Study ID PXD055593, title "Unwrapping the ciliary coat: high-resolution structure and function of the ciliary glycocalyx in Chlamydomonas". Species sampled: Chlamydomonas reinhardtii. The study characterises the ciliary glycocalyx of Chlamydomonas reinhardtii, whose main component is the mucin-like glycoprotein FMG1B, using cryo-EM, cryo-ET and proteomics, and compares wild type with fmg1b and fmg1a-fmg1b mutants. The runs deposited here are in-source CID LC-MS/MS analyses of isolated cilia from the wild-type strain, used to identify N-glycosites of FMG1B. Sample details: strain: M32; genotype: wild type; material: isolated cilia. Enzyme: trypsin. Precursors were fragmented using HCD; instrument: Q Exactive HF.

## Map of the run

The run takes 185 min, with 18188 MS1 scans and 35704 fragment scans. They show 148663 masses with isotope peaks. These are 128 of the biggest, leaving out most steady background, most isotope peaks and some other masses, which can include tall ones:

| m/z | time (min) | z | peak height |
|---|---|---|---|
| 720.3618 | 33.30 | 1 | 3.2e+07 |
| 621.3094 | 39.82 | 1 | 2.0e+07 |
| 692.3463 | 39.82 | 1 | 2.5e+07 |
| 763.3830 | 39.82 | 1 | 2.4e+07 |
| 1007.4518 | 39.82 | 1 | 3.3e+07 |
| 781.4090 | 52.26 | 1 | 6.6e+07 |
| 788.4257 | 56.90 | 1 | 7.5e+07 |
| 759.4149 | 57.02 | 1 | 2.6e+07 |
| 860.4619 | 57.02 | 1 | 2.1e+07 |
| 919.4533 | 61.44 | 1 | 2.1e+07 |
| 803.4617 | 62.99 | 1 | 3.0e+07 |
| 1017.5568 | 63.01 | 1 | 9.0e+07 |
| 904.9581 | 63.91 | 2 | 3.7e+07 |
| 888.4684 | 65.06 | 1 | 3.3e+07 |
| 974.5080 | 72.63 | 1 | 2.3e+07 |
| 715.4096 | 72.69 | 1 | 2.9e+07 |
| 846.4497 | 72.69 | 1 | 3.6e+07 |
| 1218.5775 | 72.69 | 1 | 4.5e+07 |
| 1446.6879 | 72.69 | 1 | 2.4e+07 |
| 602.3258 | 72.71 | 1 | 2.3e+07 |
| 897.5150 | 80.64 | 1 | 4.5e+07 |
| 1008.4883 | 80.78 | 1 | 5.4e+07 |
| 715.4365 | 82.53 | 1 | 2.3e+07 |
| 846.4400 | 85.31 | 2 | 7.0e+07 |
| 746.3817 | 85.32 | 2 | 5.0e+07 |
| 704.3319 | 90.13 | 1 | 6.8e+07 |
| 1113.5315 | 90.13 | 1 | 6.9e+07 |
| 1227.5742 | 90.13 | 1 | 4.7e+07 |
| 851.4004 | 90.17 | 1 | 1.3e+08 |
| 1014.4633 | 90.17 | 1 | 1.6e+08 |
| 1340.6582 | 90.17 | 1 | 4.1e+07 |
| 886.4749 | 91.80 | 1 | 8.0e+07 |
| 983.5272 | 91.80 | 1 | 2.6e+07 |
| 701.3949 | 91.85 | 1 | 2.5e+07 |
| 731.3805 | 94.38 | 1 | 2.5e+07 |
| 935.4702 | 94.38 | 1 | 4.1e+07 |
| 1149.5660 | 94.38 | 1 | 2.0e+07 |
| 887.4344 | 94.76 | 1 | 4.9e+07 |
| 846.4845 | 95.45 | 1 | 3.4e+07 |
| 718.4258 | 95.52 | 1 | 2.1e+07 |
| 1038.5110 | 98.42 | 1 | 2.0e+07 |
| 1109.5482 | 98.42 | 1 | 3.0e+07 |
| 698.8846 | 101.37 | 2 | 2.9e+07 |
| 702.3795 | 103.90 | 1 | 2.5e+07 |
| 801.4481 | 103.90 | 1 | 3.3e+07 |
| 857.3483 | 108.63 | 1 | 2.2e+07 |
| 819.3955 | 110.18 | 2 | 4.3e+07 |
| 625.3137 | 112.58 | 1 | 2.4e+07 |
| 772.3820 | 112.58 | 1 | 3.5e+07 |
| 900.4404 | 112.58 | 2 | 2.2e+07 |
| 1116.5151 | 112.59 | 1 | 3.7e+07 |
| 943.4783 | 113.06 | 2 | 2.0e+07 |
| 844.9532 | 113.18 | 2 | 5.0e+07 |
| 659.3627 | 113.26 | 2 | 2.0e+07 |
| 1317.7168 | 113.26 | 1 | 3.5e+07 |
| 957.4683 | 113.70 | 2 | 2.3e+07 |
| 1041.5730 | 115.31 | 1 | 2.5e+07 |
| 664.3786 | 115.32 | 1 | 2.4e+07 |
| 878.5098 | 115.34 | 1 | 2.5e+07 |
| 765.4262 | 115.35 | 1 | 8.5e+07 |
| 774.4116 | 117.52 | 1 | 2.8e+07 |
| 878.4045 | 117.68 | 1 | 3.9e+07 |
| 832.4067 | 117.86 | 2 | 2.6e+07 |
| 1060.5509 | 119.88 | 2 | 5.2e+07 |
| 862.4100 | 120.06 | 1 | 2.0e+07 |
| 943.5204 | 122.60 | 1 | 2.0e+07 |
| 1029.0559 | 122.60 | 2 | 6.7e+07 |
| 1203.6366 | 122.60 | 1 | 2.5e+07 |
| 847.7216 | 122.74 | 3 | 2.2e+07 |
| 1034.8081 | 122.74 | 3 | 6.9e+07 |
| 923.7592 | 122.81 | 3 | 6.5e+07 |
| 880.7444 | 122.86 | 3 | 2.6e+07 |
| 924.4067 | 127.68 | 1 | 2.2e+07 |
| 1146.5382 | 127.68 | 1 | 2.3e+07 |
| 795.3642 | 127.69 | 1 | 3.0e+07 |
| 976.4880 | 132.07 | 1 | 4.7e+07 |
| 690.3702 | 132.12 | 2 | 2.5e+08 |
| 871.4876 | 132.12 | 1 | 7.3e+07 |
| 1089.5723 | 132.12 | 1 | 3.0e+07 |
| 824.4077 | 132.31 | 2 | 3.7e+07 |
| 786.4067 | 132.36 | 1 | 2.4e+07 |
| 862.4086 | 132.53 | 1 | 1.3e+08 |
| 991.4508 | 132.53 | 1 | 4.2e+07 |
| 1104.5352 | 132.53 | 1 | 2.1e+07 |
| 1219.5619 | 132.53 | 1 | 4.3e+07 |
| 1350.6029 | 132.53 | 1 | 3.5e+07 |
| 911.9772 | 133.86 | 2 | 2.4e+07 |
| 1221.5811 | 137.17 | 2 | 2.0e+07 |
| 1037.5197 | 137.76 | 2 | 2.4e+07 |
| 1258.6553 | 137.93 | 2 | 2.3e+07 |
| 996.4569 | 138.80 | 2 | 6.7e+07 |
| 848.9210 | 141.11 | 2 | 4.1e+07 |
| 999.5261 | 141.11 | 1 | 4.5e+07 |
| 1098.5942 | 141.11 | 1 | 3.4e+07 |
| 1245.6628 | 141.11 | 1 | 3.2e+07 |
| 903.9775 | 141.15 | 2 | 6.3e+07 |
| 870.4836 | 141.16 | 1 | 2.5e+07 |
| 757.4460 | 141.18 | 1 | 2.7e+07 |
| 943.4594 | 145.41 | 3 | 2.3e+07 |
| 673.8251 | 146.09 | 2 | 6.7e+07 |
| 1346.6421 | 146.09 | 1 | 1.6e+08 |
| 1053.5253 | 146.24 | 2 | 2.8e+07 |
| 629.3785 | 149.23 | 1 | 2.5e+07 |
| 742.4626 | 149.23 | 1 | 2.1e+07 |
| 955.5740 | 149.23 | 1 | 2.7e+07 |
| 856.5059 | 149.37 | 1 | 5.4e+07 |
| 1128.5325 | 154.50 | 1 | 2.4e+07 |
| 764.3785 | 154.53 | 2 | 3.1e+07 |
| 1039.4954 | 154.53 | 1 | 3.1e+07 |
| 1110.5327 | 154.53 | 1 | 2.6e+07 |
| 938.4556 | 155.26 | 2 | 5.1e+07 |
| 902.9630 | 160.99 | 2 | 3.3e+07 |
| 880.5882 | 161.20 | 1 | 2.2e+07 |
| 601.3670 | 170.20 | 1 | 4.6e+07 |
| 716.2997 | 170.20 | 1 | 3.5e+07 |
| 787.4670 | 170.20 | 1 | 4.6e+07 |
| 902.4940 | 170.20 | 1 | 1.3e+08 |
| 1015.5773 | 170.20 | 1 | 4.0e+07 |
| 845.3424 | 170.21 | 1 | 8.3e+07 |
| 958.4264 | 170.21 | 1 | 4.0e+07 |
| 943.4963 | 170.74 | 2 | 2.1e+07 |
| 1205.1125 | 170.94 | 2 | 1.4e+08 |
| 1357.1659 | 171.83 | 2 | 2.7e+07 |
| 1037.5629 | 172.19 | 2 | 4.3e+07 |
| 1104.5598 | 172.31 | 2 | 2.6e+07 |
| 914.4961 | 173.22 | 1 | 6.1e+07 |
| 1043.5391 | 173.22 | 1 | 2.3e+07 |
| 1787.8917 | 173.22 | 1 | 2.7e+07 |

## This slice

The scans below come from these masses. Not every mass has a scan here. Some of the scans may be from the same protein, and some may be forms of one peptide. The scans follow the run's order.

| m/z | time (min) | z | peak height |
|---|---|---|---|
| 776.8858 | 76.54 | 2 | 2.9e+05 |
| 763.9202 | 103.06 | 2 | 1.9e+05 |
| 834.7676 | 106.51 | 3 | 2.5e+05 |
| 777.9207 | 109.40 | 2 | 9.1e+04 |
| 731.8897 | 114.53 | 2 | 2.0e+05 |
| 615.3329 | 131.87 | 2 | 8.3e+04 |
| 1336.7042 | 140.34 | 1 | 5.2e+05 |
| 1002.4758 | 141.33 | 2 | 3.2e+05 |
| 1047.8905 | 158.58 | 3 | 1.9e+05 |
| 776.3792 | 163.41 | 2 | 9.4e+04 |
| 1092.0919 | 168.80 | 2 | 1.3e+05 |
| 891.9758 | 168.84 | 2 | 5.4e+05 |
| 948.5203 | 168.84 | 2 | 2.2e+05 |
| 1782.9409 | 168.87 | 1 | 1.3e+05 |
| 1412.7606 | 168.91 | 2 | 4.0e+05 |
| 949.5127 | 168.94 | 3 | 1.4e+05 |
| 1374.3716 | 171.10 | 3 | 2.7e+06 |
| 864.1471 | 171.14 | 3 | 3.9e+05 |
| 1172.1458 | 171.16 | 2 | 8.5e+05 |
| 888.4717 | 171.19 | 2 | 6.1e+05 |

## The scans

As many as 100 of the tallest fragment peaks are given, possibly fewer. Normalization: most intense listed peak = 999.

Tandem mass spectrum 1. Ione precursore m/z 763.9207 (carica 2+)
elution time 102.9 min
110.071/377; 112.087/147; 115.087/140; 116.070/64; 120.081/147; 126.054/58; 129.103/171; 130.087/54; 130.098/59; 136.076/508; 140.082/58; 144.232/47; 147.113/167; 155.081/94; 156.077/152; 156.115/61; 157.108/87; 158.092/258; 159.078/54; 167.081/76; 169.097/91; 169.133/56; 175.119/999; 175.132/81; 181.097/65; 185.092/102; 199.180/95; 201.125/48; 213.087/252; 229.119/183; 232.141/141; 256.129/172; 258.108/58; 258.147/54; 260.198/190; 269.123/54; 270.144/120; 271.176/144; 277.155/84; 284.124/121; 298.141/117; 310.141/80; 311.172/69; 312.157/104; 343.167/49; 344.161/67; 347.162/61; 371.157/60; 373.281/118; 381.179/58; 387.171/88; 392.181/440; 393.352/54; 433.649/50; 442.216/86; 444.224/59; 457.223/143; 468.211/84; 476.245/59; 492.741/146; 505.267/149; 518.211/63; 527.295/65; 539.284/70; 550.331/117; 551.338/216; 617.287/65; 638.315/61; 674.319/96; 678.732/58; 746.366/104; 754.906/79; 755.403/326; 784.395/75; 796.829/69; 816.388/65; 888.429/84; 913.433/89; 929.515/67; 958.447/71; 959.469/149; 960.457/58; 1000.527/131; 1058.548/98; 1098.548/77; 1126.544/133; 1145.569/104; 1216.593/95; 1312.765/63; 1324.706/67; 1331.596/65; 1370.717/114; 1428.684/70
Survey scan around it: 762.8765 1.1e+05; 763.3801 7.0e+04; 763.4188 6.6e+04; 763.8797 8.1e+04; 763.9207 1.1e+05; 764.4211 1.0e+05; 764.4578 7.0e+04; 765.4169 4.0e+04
Possible identities:
- RGEALAGEEAAALLR (99%)
Fragment ions: 175.119 is y1; 929.515 is y9; 1000.527 is y10; 1370.717 is y14; 343.167 is b3; 527.295 is b5; 784.395 is b8; 913.433 is b9; 457.223 is b9^2; 492.741 is b10^2; 1126.544 is b12; 157.108 is y1-18; 158.092 is y1-17; 271.176 is y2-17; 638.315 is b7-17; 1098.548 is a12; 754.906 is p-18^2; 755.403 is p-17^2; 258.108 is internal GEA; 112.087 is R-17 immonium

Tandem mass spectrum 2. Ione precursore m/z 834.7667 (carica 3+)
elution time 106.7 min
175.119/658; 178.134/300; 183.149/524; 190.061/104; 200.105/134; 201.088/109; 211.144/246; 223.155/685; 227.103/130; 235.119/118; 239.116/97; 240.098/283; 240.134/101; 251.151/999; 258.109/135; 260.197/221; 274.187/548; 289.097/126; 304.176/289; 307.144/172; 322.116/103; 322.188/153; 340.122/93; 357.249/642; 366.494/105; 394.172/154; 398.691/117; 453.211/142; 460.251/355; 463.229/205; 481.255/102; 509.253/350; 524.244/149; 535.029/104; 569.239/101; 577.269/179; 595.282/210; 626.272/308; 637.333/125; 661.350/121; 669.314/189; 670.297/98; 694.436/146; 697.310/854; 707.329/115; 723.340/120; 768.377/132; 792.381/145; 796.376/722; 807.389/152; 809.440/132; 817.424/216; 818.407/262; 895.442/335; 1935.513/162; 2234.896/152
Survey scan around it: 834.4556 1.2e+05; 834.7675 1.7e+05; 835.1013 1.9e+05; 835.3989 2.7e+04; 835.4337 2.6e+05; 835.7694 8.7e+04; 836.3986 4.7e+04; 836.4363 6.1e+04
Possible identities:
- HLASC[Carbamidomethyl]GAVVSAEQQAALDHSIPIK (90%)
Fragment ions: 260.197 is y2; 357.249 is y3; 251.151 is b2; 322.188 is b3; 626.272 is b6; 697.310 is b7; 796.376 is b8; 398.691 is b8^2; 895.442 is b9; 304.176 is b3-18; 223.155 is a2; 669.314 is a7; 768.377 is a8; 183.149 is internal IP-28; 200.105 is internal QA; 201.088 is internal AE; 211.144 is internal IP; 240.098 is internal EQ-18; 258.109 is internal EQ; 289.097 is internal C[Carbamidomethyl]GA; 453.211 is internal LDHS

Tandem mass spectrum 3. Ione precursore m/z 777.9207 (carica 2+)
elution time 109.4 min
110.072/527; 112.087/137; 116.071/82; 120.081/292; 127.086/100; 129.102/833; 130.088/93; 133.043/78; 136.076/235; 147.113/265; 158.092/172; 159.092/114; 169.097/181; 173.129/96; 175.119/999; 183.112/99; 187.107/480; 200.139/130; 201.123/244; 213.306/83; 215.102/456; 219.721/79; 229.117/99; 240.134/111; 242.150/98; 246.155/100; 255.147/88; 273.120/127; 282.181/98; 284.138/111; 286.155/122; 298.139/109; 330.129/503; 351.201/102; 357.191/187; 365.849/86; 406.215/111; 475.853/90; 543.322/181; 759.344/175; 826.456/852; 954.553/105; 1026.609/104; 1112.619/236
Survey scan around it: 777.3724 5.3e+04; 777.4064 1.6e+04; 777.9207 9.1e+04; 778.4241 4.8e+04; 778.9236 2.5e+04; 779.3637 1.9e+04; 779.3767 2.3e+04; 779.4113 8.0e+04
Possible identities:
- DVDLSAKPWPAISR (99%)
Fragment ions: 175.119 is y1; 543.322 is y5; 826.456 is y7; 954.553 is y8; 1112.619 is y10; 215.102 is b2; 330.129 is b3; 158.092 is y1-17; 187.107 is a2; 169.097 is internal PA; 173.129 is internal LS-28; 183.112 is internal LS-18; 200.139 is internal AK; 201.123 is internal LS; 229.117 is internal DL; 282.181 is internal PAI; 284.138 is internal PW; 112.087 is R-17 immonium; 159.092 is W immonium

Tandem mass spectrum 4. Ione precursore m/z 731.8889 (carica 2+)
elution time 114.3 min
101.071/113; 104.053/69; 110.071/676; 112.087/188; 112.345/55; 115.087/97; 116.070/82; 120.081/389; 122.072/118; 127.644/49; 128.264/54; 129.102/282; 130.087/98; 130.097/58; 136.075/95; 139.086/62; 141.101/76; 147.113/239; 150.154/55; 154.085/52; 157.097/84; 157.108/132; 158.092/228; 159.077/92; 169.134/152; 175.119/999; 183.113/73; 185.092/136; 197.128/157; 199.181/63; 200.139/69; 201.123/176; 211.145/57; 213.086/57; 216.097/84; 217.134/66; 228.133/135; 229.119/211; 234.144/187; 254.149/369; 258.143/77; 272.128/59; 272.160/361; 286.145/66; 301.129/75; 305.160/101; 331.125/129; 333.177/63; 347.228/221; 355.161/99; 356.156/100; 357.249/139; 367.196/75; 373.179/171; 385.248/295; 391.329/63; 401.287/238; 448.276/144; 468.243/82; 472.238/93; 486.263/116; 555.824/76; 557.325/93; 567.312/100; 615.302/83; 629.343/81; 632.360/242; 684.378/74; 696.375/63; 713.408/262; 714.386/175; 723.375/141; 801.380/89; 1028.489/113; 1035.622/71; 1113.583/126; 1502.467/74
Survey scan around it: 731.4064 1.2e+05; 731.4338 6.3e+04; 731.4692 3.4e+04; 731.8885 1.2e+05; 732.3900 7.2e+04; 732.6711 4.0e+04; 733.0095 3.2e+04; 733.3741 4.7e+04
Possible identities:
- RSEIEGEIGGLFR (99%)
Fragment ions: 175.119 is y1; 373.179 is b3; 486.263 is b4; 615.302 is b5; 1028.489 is b10; 157.108 is y1-18; 158.092 is y1-17; 305.160 is y2-17; 356.156 is b3-17; 723.375 is p-17^2; 228.133 is internal IGG; 112.087 is R-17 immonium; 120.081 is F immonium

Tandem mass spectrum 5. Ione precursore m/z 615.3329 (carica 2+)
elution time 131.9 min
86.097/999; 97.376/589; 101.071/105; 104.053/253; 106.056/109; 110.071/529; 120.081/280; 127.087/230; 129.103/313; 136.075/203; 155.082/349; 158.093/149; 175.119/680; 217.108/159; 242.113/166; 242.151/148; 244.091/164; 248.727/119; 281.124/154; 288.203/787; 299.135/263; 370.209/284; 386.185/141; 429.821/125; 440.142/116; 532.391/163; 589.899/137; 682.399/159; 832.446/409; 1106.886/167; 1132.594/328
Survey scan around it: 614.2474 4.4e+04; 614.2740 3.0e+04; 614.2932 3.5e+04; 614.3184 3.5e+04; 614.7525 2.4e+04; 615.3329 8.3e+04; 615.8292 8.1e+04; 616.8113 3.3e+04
Possible identities:
- PGSGVTLSQDLR (99%)
Fragment ions: 175.119 is y1; 288.203 is y2; 832.446 is y7; 1132.594 is y11; 155.082 is b2; 242.113 is b3; 299.135 is b4; 158.093 is y1-17; 281.124 is b4-18; 127.087 is a2; 244.091 is internal QD; 86.097 is L/I immonium; 101.071 is Q immonium

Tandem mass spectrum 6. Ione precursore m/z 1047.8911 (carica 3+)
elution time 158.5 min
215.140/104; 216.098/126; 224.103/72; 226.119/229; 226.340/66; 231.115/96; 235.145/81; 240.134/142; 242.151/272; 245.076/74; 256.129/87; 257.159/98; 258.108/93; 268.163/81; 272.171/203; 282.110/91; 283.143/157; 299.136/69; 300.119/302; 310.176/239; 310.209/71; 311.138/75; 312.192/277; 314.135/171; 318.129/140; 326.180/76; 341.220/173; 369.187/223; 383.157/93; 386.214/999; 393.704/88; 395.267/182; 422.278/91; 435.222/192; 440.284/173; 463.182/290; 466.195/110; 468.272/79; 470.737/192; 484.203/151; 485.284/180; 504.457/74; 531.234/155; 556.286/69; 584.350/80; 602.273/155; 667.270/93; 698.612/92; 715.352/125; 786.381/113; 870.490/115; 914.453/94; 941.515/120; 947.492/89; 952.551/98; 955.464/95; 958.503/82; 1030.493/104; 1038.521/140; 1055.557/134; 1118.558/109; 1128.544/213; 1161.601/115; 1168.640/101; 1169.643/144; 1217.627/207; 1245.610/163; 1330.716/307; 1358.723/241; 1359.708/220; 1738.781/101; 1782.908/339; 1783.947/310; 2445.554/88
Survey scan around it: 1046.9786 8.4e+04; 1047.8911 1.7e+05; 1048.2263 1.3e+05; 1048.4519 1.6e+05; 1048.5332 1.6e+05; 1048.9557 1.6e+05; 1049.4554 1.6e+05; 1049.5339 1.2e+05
Possible identities:
- C[Carbamidomethyl]RVDAIATATSVIPTDSTILNAASQVVPNR selected as M+1 (90%)
Fragment ions: 386.214 is y3; 485.284 is y4; 584.350 is y5; 870.490 is y8; 941.515 is y9; 1055.557 is y10; 1168.640 is y11; 1782.908 is y17; 531.234 is b4; 602.273 is b5; 715.352 is b6; 786.381 is b7; 393.704 is b7^2; 1245.610 is b12; 1358.723 is b13; 369.187 is y3-17; 1038.521 is y10-17; 435.222 is b8-18^2; 470.737 is b9-18^2; 1128.544 is b11-18; 1217.627 is a12; 1330.716 is a13; 310.209 is internal VIP; 312.192 is internal IPT; 314.135 is internal PTD; 341.220 is internal ILN; 1169.643 is y11 isotope

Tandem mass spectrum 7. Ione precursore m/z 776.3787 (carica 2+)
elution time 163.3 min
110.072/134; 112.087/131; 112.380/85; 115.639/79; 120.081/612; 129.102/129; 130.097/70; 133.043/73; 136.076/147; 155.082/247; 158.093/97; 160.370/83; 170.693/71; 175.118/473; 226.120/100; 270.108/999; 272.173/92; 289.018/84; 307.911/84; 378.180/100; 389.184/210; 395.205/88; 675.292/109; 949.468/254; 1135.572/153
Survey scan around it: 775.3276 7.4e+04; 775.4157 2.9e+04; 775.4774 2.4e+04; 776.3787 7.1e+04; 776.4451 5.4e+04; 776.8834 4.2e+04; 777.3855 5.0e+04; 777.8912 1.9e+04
Possible identities:
- GPDNWRDRDAPPR (40%)
- anything else (60%)
Fragment ions: 175.118 is y1; 272.173 is y2; 155.082 is b2; 270.108 is b3; 158.093 is y1-17; 112.087 is R-17 immonium

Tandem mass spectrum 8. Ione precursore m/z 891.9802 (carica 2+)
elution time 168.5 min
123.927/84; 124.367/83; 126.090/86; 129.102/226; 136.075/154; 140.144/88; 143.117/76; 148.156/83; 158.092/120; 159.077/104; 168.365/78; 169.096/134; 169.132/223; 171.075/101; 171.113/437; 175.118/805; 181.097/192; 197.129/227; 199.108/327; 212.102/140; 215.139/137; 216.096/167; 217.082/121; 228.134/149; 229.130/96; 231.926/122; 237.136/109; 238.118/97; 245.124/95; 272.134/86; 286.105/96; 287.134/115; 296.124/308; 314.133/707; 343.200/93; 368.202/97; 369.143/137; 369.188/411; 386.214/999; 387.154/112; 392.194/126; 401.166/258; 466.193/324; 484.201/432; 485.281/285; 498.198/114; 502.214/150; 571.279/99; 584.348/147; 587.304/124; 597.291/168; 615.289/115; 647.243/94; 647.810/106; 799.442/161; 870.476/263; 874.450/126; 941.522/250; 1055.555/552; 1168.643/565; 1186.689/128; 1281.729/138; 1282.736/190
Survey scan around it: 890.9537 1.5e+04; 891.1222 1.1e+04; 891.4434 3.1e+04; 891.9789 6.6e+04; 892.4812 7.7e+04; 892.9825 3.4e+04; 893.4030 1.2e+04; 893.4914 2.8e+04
Possible identities:
- PTDSTILNAASQVVPNR (99%)
Fragment ions: 175.118 is y1; 386.214 is y3; 485.281 is y4; 584.348 is y5; 799.442 is y7; 870.476 is y8; 941.522 is y9; 1055.555 is y10; 1168.643 is y11; 1281.729 is y12; 199.108 is b2; 314.133 is b3; 401.166 is b4; 502.214 is b5; 615.289 is b6; 158.092 is y1-17; 272.134 is y2-17; 368.202 is y3-18; 369.188 is y3-17; 181.097 is b2-18; 296.124 is b3-18; 484.201 is b5-18; 597.291 is b6-18; 171.113 is a2; 587.304 is a6; 159.077 is internal AS; 169.132 is internal VP-28; 197.129 is internal VP; 212.102 is internal PN; 215.139 is internal TI; 216.096 is internal SQ; 217.082 is internal TD; 228.134 is internal LN; 287.134 is internal ASQ; 1282.736 is y12 isotope

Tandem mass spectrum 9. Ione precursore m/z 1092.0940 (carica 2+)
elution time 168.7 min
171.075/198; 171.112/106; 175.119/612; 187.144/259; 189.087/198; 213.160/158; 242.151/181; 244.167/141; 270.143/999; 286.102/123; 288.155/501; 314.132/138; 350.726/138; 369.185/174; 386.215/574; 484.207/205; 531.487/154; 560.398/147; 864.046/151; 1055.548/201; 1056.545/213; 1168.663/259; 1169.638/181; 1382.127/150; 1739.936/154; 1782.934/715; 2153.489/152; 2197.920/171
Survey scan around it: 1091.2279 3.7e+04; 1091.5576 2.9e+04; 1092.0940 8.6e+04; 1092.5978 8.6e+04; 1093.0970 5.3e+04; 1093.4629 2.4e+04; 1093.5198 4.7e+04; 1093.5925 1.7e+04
Possible identities:
- TSVIPTDSTILNAASQVVPNR (90%)
Fragment ions: 175.119 is y1; 386.215 is y3; 1782.934 is y17; 189.087 is b2; 288.155 is b3; 369.185 is y3-17; 171.075 is b2-18; 270.143 is b3-18; 213.160 is internal VI

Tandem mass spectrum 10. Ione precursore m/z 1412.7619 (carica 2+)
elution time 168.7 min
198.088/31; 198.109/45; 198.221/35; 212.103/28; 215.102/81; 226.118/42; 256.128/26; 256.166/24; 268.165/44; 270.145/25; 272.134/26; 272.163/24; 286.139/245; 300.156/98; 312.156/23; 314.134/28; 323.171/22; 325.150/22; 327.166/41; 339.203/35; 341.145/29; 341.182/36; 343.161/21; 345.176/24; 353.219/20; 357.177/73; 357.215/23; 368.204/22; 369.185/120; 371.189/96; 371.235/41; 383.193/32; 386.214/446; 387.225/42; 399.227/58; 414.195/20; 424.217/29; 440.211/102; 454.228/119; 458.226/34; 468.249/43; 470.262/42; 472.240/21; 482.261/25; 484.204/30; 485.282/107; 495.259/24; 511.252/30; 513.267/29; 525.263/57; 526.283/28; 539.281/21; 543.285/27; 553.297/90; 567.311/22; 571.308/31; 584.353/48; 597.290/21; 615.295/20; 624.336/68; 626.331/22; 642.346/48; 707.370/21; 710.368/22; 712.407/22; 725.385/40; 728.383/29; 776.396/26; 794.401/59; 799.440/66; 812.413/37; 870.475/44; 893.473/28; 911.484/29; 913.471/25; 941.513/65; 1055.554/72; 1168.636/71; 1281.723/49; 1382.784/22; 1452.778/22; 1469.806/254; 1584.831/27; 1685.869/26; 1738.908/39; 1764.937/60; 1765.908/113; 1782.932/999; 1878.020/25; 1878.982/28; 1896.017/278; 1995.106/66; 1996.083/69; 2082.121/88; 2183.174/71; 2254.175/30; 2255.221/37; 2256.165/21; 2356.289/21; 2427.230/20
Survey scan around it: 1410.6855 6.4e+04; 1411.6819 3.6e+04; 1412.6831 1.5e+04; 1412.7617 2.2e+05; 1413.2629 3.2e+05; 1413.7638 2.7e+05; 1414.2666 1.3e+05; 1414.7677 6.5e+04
Compared with scan 8, this peptide measures about 1041.56 Da heavier. The peaks in common include that scan's y4, y5, y7, y8, y9, y10, y11 and y12.
Possible identities:
- VDAIATATSVIPTDSTILNAASQVVPNR (99%)
Fragment ions: 386.214 is y3; 485.282 is y4; 584.353 is y5; 712.407 is y6; 799.440 is y7; 870.475 is y8; 941.513 is y9; 1055.554 is y10; 1168.636 is y11; 1281.723 is y12; 1382.784 is y13; 1469.806 is y14; 1584.831 is y15; 1685.869 is y16; 1782.932 is y17; 1896.017 is y18; 1995.106 is y19; 2082.121 is y20; 2183.174 is y21; 2254.175 is y22; 215.102 is b2; 286.139 is b3; 399.227 is b4; 470.262 is b5; 571.308 is b6; 642.346 is b7; 272.134 is y2-17; 368.204 is y3-18; 369.185 is y3-17; 468.249 is y4-17; 1452.778 is y14-17; 1764.937 is y17-18; 1765.908 is y17-17; 1878.020 is y18-18; 1878.982 is y18-17; 553.297 is b6-18; 624.336 is b7-18; 725.385 is b8-18; 812.413 is b9-18; 911.484 is b10-18; 212.103 is internal PN; 256.166 is internal AIA; 300.156 is internal DAI; 314.134 is internal PTD; 345.176 is internal ATAT; 357.215 is internal AIAT; 371.189 is internal DAIA; 615.295 is internal PTDSTI

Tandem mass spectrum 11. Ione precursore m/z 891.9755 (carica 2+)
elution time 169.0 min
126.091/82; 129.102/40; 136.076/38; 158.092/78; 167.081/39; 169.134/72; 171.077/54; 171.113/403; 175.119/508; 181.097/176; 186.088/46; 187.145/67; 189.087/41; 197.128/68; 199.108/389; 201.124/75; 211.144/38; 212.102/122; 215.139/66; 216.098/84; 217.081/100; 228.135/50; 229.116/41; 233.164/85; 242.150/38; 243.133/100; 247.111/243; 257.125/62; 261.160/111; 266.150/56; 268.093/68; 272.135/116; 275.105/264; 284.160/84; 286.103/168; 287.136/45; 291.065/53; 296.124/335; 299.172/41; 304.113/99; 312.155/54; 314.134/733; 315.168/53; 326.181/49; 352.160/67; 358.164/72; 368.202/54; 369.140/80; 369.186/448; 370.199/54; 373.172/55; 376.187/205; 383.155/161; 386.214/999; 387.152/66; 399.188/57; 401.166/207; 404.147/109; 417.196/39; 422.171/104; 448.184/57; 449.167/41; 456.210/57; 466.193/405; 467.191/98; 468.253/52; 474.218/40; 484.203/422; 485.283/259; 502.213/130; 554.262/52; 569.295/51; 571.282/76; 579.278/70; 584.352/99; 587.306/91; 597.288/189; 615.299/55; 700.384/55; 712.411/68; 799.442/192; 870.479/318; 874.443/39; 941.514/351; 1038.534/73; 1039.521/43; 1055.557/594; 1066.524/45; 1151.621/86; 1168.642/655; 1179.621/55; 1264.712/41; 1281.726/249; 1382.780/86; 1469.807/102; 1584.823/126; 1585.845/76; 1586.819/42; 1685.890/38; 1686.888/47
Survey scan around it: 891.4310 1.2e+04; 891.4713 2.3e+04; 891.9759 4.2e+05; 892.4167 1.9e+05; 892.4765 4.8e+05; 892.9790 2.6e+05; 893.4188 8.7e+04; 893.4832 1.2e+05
Same precursor as scan 8 and at about the same time. Recurring here: scan 8's y4, y5, y7, y8, y9, y10, y11 and y12.
Possible identities:
- PTDSTILNAASQVVPNR (99%)
Fragment ions: 175.119 is y1; 386.214 is y3; 485.283 is y4; 584.352 is y5; 712.411 is y6; 799.442 is y7; 870.479 is y8; 941.514 is y9; 1055.557 is y10; 1168.642 is y11; 1281.726 is y12; 1382.780 is y13; 1469.807 is y14; 1584.823 is y15; 1685.890 is y16; 199.108 is b2; 314.134 is b3; 401.166 is b4; 502.213 is b5; 615.299 is b6; 158.092 is y1-17; 272.135 is y2-17; 368.202 is y3-18; 369.186 is y3-17; 468.253 is y4-17; 1038.534 is y10-17; 1151.621 is y11-17; 181.097 is b2-18; 296.124 is b3-18; 383.155 is b4-18; 484.203 is b5-18; 597.288 is b6-18; 171.113 is a2; 373.172 is a4; 474.218 is a5; 587.306 is a6; 169.134 is internal VP-28; 171.077 is internal ST-18; 186.088 is internal NA; 187.145 is internal TI-28; 189.087 is internal ST; 197.128 is internal VP; 212.102 is internal PN; 215.139 is internal TI; 216.098 is internal SQ; 217.081 is internal TD; 228.135 is internal LN; 257.125 is internal NAA; 286.103 is internal TDS-18; 287.136 is internal ASQ; 299.172 is internal LNA; 304.113 is internal TDS; 315.168 is internal SQV; 417.196 is internal DSTI; 1686.888 is y16 isotope

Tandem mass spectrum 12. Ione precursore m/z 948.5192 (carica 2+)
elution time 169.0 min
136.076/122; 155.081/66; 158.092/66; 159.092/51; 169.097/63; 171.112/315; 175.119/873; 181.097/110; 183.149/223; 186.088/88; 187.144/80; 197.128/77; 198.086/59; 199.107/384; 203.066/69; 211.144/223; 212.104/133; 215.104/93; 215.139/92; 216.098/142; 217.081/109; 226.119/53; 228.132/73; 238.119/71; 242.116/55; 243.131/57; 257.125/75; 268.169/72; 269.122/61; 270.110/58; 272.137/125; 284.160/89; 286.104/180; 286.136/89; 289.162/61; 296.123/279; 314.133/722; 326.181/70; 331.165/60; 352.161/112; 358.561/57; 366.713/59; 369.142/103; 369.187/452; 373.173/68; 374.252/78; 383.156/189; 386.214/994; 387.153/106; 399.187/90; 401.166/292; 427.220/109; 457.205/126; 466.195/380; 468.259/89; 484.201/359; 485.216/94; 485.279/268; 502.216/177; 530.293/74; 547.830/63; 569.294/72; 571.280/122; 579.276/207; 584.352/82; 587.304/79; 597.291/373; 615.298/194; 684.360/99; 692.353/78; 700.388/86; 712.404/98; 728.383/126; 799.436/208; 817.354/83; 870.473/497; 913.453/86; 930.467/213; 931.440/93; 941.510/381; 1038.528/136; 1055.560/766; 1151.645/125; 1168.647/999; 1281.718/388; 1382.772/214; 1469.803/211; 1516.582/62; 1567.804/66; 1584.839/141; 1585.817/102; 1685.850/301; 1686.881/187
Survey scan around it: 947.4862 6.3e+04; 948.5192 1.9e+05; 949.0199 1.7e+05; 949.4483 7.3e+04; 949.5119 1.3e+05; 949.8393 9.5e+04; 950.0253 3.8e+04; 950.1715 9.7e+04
Compared with scan 8, the neutral mass is about 113.08 Da heavier. The two peak together, so the shorter may have broken off the longer in the ion source. The peaks in common include that scan's y4, y5, y7, y8, y9, y10, y11 and y12. Shifted by that mass: scan 8's b3 to 427.220 (b4 here), b5 to 615.298 (b6 here), b6 to 728.383 (b7 here).
Possible identities:
- IPTDSTILNAASQVVPNR (99%)
Fragment ions: 175.119 is y1; 289.162 is y2; 386.214 is y3; 485.279 is y4; 584.352 is y5; 712.404 is y6; 799.436 is y7; 870.473 is y8; 941.510 is y9; 1055.560 is y10; 1168.647 is y11; 1281.718 is y12; 1382.772 is y13; 1469.803 is y14; 1584.839 is y15; 1685.850 is y16; 211.144 is b2; 427.220 is b4; 615.298 is b6; 728.383 is b7; 158.092 is y1-17; 272.137 is y2-17; 369.187 is y3-17; 468.259 is y4-17; 1038.528 is y10-17; 1567.804 is y15-17; 597.291 is b6-18; 183.149 is a2; 587.304 is a6; 700.388 is a7; 171.112 is internal PT-28; 181.097 is internal PT-18; 186.088 is internal NA; 187.144 is internal TI-28; 197.128 is internal VP; 198.086 is internal SQ-18; 199.107 is internal PT; 203.066 is internal DS; 212.104 is internal PN; 215.139 is internal TI; 216.098 is internal SQ; 217.081 is internal TD; 228.132 is internal LN; 257.125 is internal NAA; 296.123 is internal PTD-18; 314.133 is internal PTD; 401.166 is internal PTDS; 502.216 is internal PTDST

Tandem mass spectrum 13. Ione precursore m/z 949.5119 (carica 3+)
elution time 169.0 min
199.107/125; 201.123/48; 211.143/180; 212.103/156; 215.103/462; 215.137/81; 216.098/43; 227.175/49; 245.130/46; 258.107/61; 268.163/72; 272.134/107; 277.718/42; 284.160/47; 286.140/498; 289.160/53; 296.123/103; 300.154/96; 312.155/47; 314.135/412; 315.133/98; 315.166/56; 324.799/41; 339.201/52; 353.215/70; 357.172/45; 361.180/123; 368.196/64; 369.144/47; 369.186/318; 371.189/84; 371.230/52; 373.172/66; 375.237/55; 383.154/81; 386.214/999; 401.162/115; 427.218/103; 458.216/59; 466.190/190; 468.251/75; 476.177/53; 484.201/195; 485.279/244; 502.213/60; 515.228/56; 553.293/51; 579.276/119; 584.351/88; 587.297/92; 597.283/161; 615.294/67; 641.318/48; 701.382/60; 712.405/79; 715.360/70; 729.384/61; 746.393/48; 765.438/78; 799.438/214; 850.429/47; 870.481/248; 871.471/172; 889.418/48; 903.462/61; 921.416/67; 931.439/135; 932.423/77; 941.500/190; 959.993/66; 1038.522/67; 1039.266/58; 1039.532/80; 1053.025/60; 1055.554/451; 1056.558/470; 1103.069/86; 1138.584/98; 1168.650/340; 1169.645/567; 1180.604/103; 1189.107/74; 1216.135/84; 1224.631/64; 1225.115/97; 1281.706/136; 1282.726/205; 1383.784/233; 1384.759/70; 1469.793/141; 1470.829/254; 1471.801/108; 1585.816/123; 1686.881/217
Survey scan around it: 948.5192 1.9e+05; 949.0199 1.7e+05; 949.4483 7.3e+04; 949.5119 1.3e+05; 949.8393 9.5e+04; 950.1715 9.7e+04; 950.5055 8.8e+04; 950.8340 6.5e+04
Against scan 10, this peptide measures about 22.00 Da heavier. The peaks in common include scan 10's y6, y7, y8, y9, y10, y11, y12 and y14.
Possible identities:
- VDAIATATSVIPTDSTILNAASQVVPNR with a sodium ion in place of a proton (+21.982 Da); the site is not settled (90%)
Fragment ions: 289.160 is y2; 386.214 is y3; 485.279 is y4; 584.351 is y5; 712.405 is y6; 799.438 is y7; 870.481 is y8; 941.500 is y9; 1055.554 is y10; 1168.650 is y11; 1281.706 is y12; 1469.793 is y14; 1103.069 is y21^2; 1138.584 is y22^2; 1189.107 is y23^2; 1224.631 is y24^2; 215.103 is b2; 286.140 is b3; 272.134 is y2-17; 369.186 is y3-17; 468.251 is y4-17; 284.160 is y5-17^2; 1038.522 is y10-17; 1180.604 is y23-17^2; 1216.135 is y24-17^2; 553.293 is b6-18; 199.107 is internal PT; 211.143 is internal IP; 212.103 is internal PN; 215.137 is internal TI; 216.098 is internal SQ; 227.175 is internal IL; 300.154 is internal DAI; 315.166 is internal SQV; 371.189 is internal DAIA; 1039.532 is y10-17 isotope; 1056.558 is y10 isotope

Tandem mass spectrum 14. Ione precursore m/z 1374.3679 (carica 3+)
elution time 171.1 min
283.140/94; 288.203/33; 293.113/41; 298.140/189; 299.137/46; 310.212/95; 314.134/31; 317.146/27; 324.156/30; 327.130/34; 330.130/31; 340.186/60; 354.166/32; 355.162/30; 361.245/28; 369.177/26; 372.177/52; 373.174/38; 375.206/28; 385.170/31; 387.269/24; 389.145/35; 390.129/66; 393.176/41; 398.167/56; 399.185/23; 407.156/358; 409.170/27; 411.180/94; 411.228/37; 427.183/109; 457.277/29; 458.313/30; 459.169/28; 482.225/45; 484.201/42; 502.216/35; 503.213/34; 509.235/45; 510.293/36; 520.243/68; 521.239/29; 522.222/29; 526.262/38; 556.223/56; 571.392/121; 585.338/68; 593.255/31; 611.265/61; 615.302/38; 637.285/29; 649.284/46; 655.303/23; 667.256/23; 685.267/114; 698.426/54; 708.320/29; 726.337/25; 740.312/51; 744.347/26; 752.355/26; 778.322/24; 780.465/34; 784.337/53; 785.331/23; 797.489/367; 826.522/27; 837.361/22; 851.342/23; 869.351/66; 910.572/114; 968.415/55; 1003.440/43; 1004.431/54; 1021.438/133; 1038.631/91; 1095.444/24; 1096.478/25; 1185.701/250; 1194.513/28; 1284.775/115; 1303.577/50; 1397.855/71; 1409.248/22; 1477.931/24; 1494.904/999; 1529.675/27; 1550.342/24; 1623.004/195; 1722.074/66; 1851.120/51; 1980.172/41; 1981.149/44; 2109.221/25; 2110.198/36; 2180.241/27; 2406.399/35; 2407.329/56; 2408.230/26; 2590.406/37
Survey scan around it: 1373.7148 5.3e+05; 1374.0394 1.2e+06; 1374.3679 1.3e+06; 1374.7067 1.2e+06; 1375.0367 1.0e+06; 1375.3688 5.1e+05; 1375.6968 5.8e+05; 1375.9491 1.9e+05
Possible identities:
- NYELEEKDPNAPEPSPEAEEEVKPLVFQIPELAVLR selected as M+2 (99%)
Fragment ions: 288.203 is y2; 387.269 is y3; 458.313 is y4; 571.392 is y5; 797.489 is y7; 910.572 is y8; 1038.631 is y9; 1185.701 is y10; 1284.775 is y11; 1397.855 is y12; 1494.904 is y13; 1623.004 is y14; 1722.074 is y15; 1851.120 is y16; 1980.172 is y17; 2109.221 is y18; 2180.241 is y19; 2590.406 is y23; 407.156 is b3; 520.243 is b4; 649.284 is b5; 778.322 is b6; 1021.438 is b8; 1303.577 is b11; 1529.675 is b13; 780.465 is y7-17; 389.145 is b3-18; 390.129 is b3-17; 503.213 is b4-17; 1003.440 is b8-18; 1004.431 is b8-17; 502.216 is b8-18^2; 283.140 is internal PNA; 293.113 is internal YE; 298.140 is internal APE; 310.212 is internal PLV; 314.134 is internal EPS; 324.156 is internal PEP; 327.130 is internal DPN; 330.130 is internal EAE; 340.186 is internal IPE; 354.166 is internal ELE-18; 355.162 is internal EKD-18; 372.177 is internal ELE; 373.174 is internal EKD; 385.170 is internal SPEA; 398.167 is internal DPNA; 427.183 is internal PEAE; 459.169 is internal EAEE; 482.225 is internal PSPEA; 509.235 is internal PNAPE; 510.293 is internal PELAV; 556.223 is internal PEAEE; 585.338 is internal PLVFQ; 611.265 is internal PSPEAE; 637.285 is internal PEPSPE; 685.267 is internal PEAEEE; 698.426 is internal PLVFQI

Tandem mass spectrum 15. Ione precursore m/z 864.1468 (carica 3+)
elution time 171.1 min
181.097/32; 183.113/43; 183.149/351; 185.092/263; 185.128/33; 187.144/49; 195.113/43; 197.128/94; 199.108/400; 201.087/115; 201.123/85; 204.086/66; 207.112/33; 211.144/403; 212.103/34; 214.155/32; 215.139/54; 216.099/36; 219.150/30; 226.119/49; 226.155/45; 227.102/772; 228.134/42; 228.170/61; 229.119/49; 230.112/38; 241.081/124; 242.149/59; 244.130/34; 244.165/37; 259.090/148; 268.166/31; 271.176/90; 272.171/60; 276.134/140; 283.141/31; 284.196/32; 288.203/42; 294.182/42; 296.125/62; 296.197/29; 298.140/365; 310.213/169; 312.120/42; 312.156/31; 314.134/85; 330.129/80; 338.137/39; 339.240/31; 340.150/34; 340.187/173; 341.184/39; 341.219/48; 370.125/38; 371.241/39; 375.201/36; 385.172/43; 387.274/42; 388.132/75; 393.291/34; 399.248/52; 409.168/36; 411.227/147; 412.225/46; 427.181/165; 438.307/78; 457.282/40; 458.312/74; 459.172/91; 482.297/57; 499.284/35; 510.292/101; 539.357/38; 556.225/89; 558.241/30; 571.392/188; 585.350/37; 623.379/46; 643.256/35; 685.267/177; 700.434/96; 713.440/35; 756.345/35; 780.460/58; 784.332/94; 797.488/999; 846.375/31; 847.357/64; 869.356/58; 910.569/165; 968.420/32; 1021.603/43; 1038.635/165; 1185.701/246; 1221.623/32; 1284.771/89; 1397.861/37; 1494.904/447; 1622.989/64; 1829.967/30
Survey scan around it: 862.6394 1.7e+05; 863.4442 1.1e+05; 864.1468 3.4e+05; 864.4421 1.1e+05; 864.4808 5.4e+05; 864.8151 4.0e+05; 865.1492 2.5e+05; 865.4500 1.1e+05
Possible identities:
- PSPEAEEEVKPLVFQIPELAVLR (90%)
- PSEPAEEEVKPLVFQIPELAVLR (5%)
These differ by one swap of neighbours.
Fragment ions under the best match: 288.203 is y2; 387.274 is y3; 458.312 is y4; 571.392 is y5; 700.434 is y6; 797.488 is y7; 399.248 is y7^2; 910.569 is y8; 1038.635 is y9; 1185.701 is y10; 1284.771 is y11; 1397.861 is y12; 1494.904 is y13; 1622.989 is y14; 185.092 is b2; 869.356 is b8; 968.420 is b9; 271.176 is y2-17; 780.460 is y7-17; 1021.603 is y9-17; 284.196 is internal LAV; 296.125 is internal SPE-18; 298.140 is internal PEA; 310.213 is internal PLV; 312.120 is internal EAE-18; 314.134 is internal SPE; 330.129 is internal EAE; 339.240 is internal KPL; 340.187 is internal IPE; 370.125 is internal EEE-18; 375.201 is internal VFQ; 385.172 is internal SPEA; 388.132 is internal EEE; 411.227 is internal PELA; 427.181 is internal PEAE; 438.307 is internal VKPL; 457.282 is internal PLVF; 459.172 is internal EAEE; 510.292 is internal PELAV; 556.225 is internal PEAEE; 623.379 is internal PELAVL; 685.267 is internal PEAEEE

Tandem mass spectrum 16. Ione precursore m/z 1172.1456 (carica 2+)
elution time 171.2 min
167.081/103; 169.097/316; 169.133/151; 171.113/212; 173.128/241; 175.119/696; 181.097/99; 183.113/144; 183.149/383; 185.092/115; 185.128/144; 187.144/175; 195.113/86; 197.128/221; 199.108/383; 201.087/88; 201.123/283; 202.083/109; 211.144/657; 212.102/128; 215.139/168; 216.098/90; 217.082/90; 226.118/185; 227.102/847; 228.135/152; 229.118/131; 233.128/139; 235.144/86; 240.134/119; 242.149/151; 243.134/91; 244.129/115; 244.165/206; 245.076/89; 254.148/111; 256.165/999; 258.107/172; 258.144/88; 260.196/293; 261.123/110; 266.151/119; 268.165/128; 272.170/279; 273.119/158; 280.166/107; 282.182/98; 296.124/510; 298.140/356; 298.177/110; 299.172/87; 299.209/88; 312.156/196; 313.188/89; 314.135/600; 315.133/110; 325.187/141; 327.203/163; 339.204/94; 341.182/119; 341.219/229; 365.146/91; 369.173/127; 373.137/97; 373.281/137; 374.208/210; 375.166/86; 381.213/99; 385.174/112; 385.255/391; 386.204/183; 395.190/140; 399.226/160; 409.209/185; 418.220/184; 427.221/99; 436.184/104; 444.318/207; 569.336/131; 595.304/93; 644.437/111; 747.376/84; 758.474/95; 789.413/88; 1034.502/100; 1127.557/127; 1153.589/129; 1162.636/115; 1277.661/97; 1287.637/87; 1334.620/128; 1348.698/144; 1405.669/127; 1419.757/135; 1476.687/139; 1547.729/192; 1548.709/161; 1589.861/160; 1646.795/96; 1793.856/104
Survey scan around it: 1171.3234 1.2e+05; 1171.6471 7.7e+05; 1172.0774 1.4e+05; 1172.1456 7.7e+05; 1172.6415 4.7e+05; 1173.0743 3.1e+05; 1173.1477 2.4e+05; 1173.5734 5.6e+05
Possible identities:
- GVVAPESIGLAADEQFNSLAILK selected as M+1 (90%)
Fragment ions: 260.196 is y2; 373.281 is y3; 444.318 is y4; 644.437 is y6; 758.474 is y7; 1162.636 is y10; 1277.661 is y11; 1348.698 is y12; 1419.757 is y13; 1589.861 is y15; 256.165 is b3; 327.203 is b4; 299.209 is a4

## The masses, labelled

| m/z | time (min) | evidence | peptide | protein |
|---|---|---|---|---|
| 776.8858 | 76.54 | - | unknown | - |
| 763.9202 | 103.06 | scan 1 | RGEALAGEEAAALLR | Uncharacterized protein (A0A2K3E5B6) |
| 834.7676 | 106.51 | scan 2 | HLASC[Carbamidomethyl]GAVVSAEQQAALDHSIPIK | RSP9 |
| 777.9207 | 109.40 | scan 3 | DVDLSAKPWPAISR | Uncharacterized protein (A0A2K3E5B6) |
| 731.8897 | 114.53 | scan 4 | RSEIEGEIGGLFR | Uncharacterized protein (A0A2K3CNV7) |
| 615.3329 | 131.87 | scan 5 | PGSGVTLSQDLR | RSP9 |
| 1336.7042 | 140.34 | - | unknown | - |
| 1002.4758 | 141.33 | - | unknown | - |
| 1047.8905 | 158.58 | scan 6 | C[Carbamidomethyl]RVDAIATATSVIPTDSTILNAASQVVPNR selected as M+1 | RSP9 |
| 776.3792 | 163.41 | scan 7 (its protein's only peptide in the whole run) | GPDNWRDRDAPPR (only a guess) | Eukaryotic translation initiation factor 3 subunit A (A0A2K3CZ51), if the peptide is right (rests on one peptide) |
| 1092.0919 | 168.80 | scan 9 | TSVIPTDSTILNAASQVVPNR | RSP9 |
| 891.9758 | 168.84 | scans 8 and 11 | PTDSTILNAASQVVPNR | RSP9 |
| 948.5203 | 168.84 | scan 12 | IPTDSTILNAASQVVPNR | RSP9 |
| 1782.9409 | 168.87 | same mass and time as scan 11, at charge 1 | PTDSTILNAASQVVPNR | RSP9 |
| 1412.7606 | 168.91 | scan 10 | VDAIATATSVIPTDSTILNAASQVVPNR | RSP9 |
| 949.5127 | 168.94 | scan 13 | VDAIATATSVIPTDSTILNAASQVVPNR and a sodium ion in place of a proton (+21.982 Da), position not fixed by the fragments | RSP9 |
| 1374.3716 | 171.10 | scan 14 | NYELEEKDPNAPEPSPEAEEEVKPLVFQIPELAVLR selected as M+2 | RSP9 |
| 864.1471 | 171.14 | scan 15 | PSPEAEEEVKPLVFQIPELAVLR | RSP9 |
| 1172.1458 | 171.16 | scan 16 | GVVAPESIGLAADEQFNSLAILK selected as M+1 | Uncharacterized protein (A0A2K3CNV7) |
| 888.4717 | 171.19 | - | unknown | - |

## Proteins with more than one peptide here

- Scans 1 and 3: 2 peptides of Uncharacterized protein (CHLRE_01g009500v5, A0A2K3E5B6). These scans cover residues 270-283 and 387-401 of its 764 residues.
- Scans 2, 5, 6, 8, 9, 10, 11, 12, 13, 14 and 15: 9 peptides of Radial spoke head protein 9 homolog (RSP9, Q27YU5). These scans cover residues 14-37, 119-184 and 205-216 of its 269 residues.
- Scans 4 and 16: 2 peptides of Uncharacterized protein (CHLRE_17g700200v5, A0A2K3CNV7). These scans cover residues 230-242 and 399-421 of its 539 residues.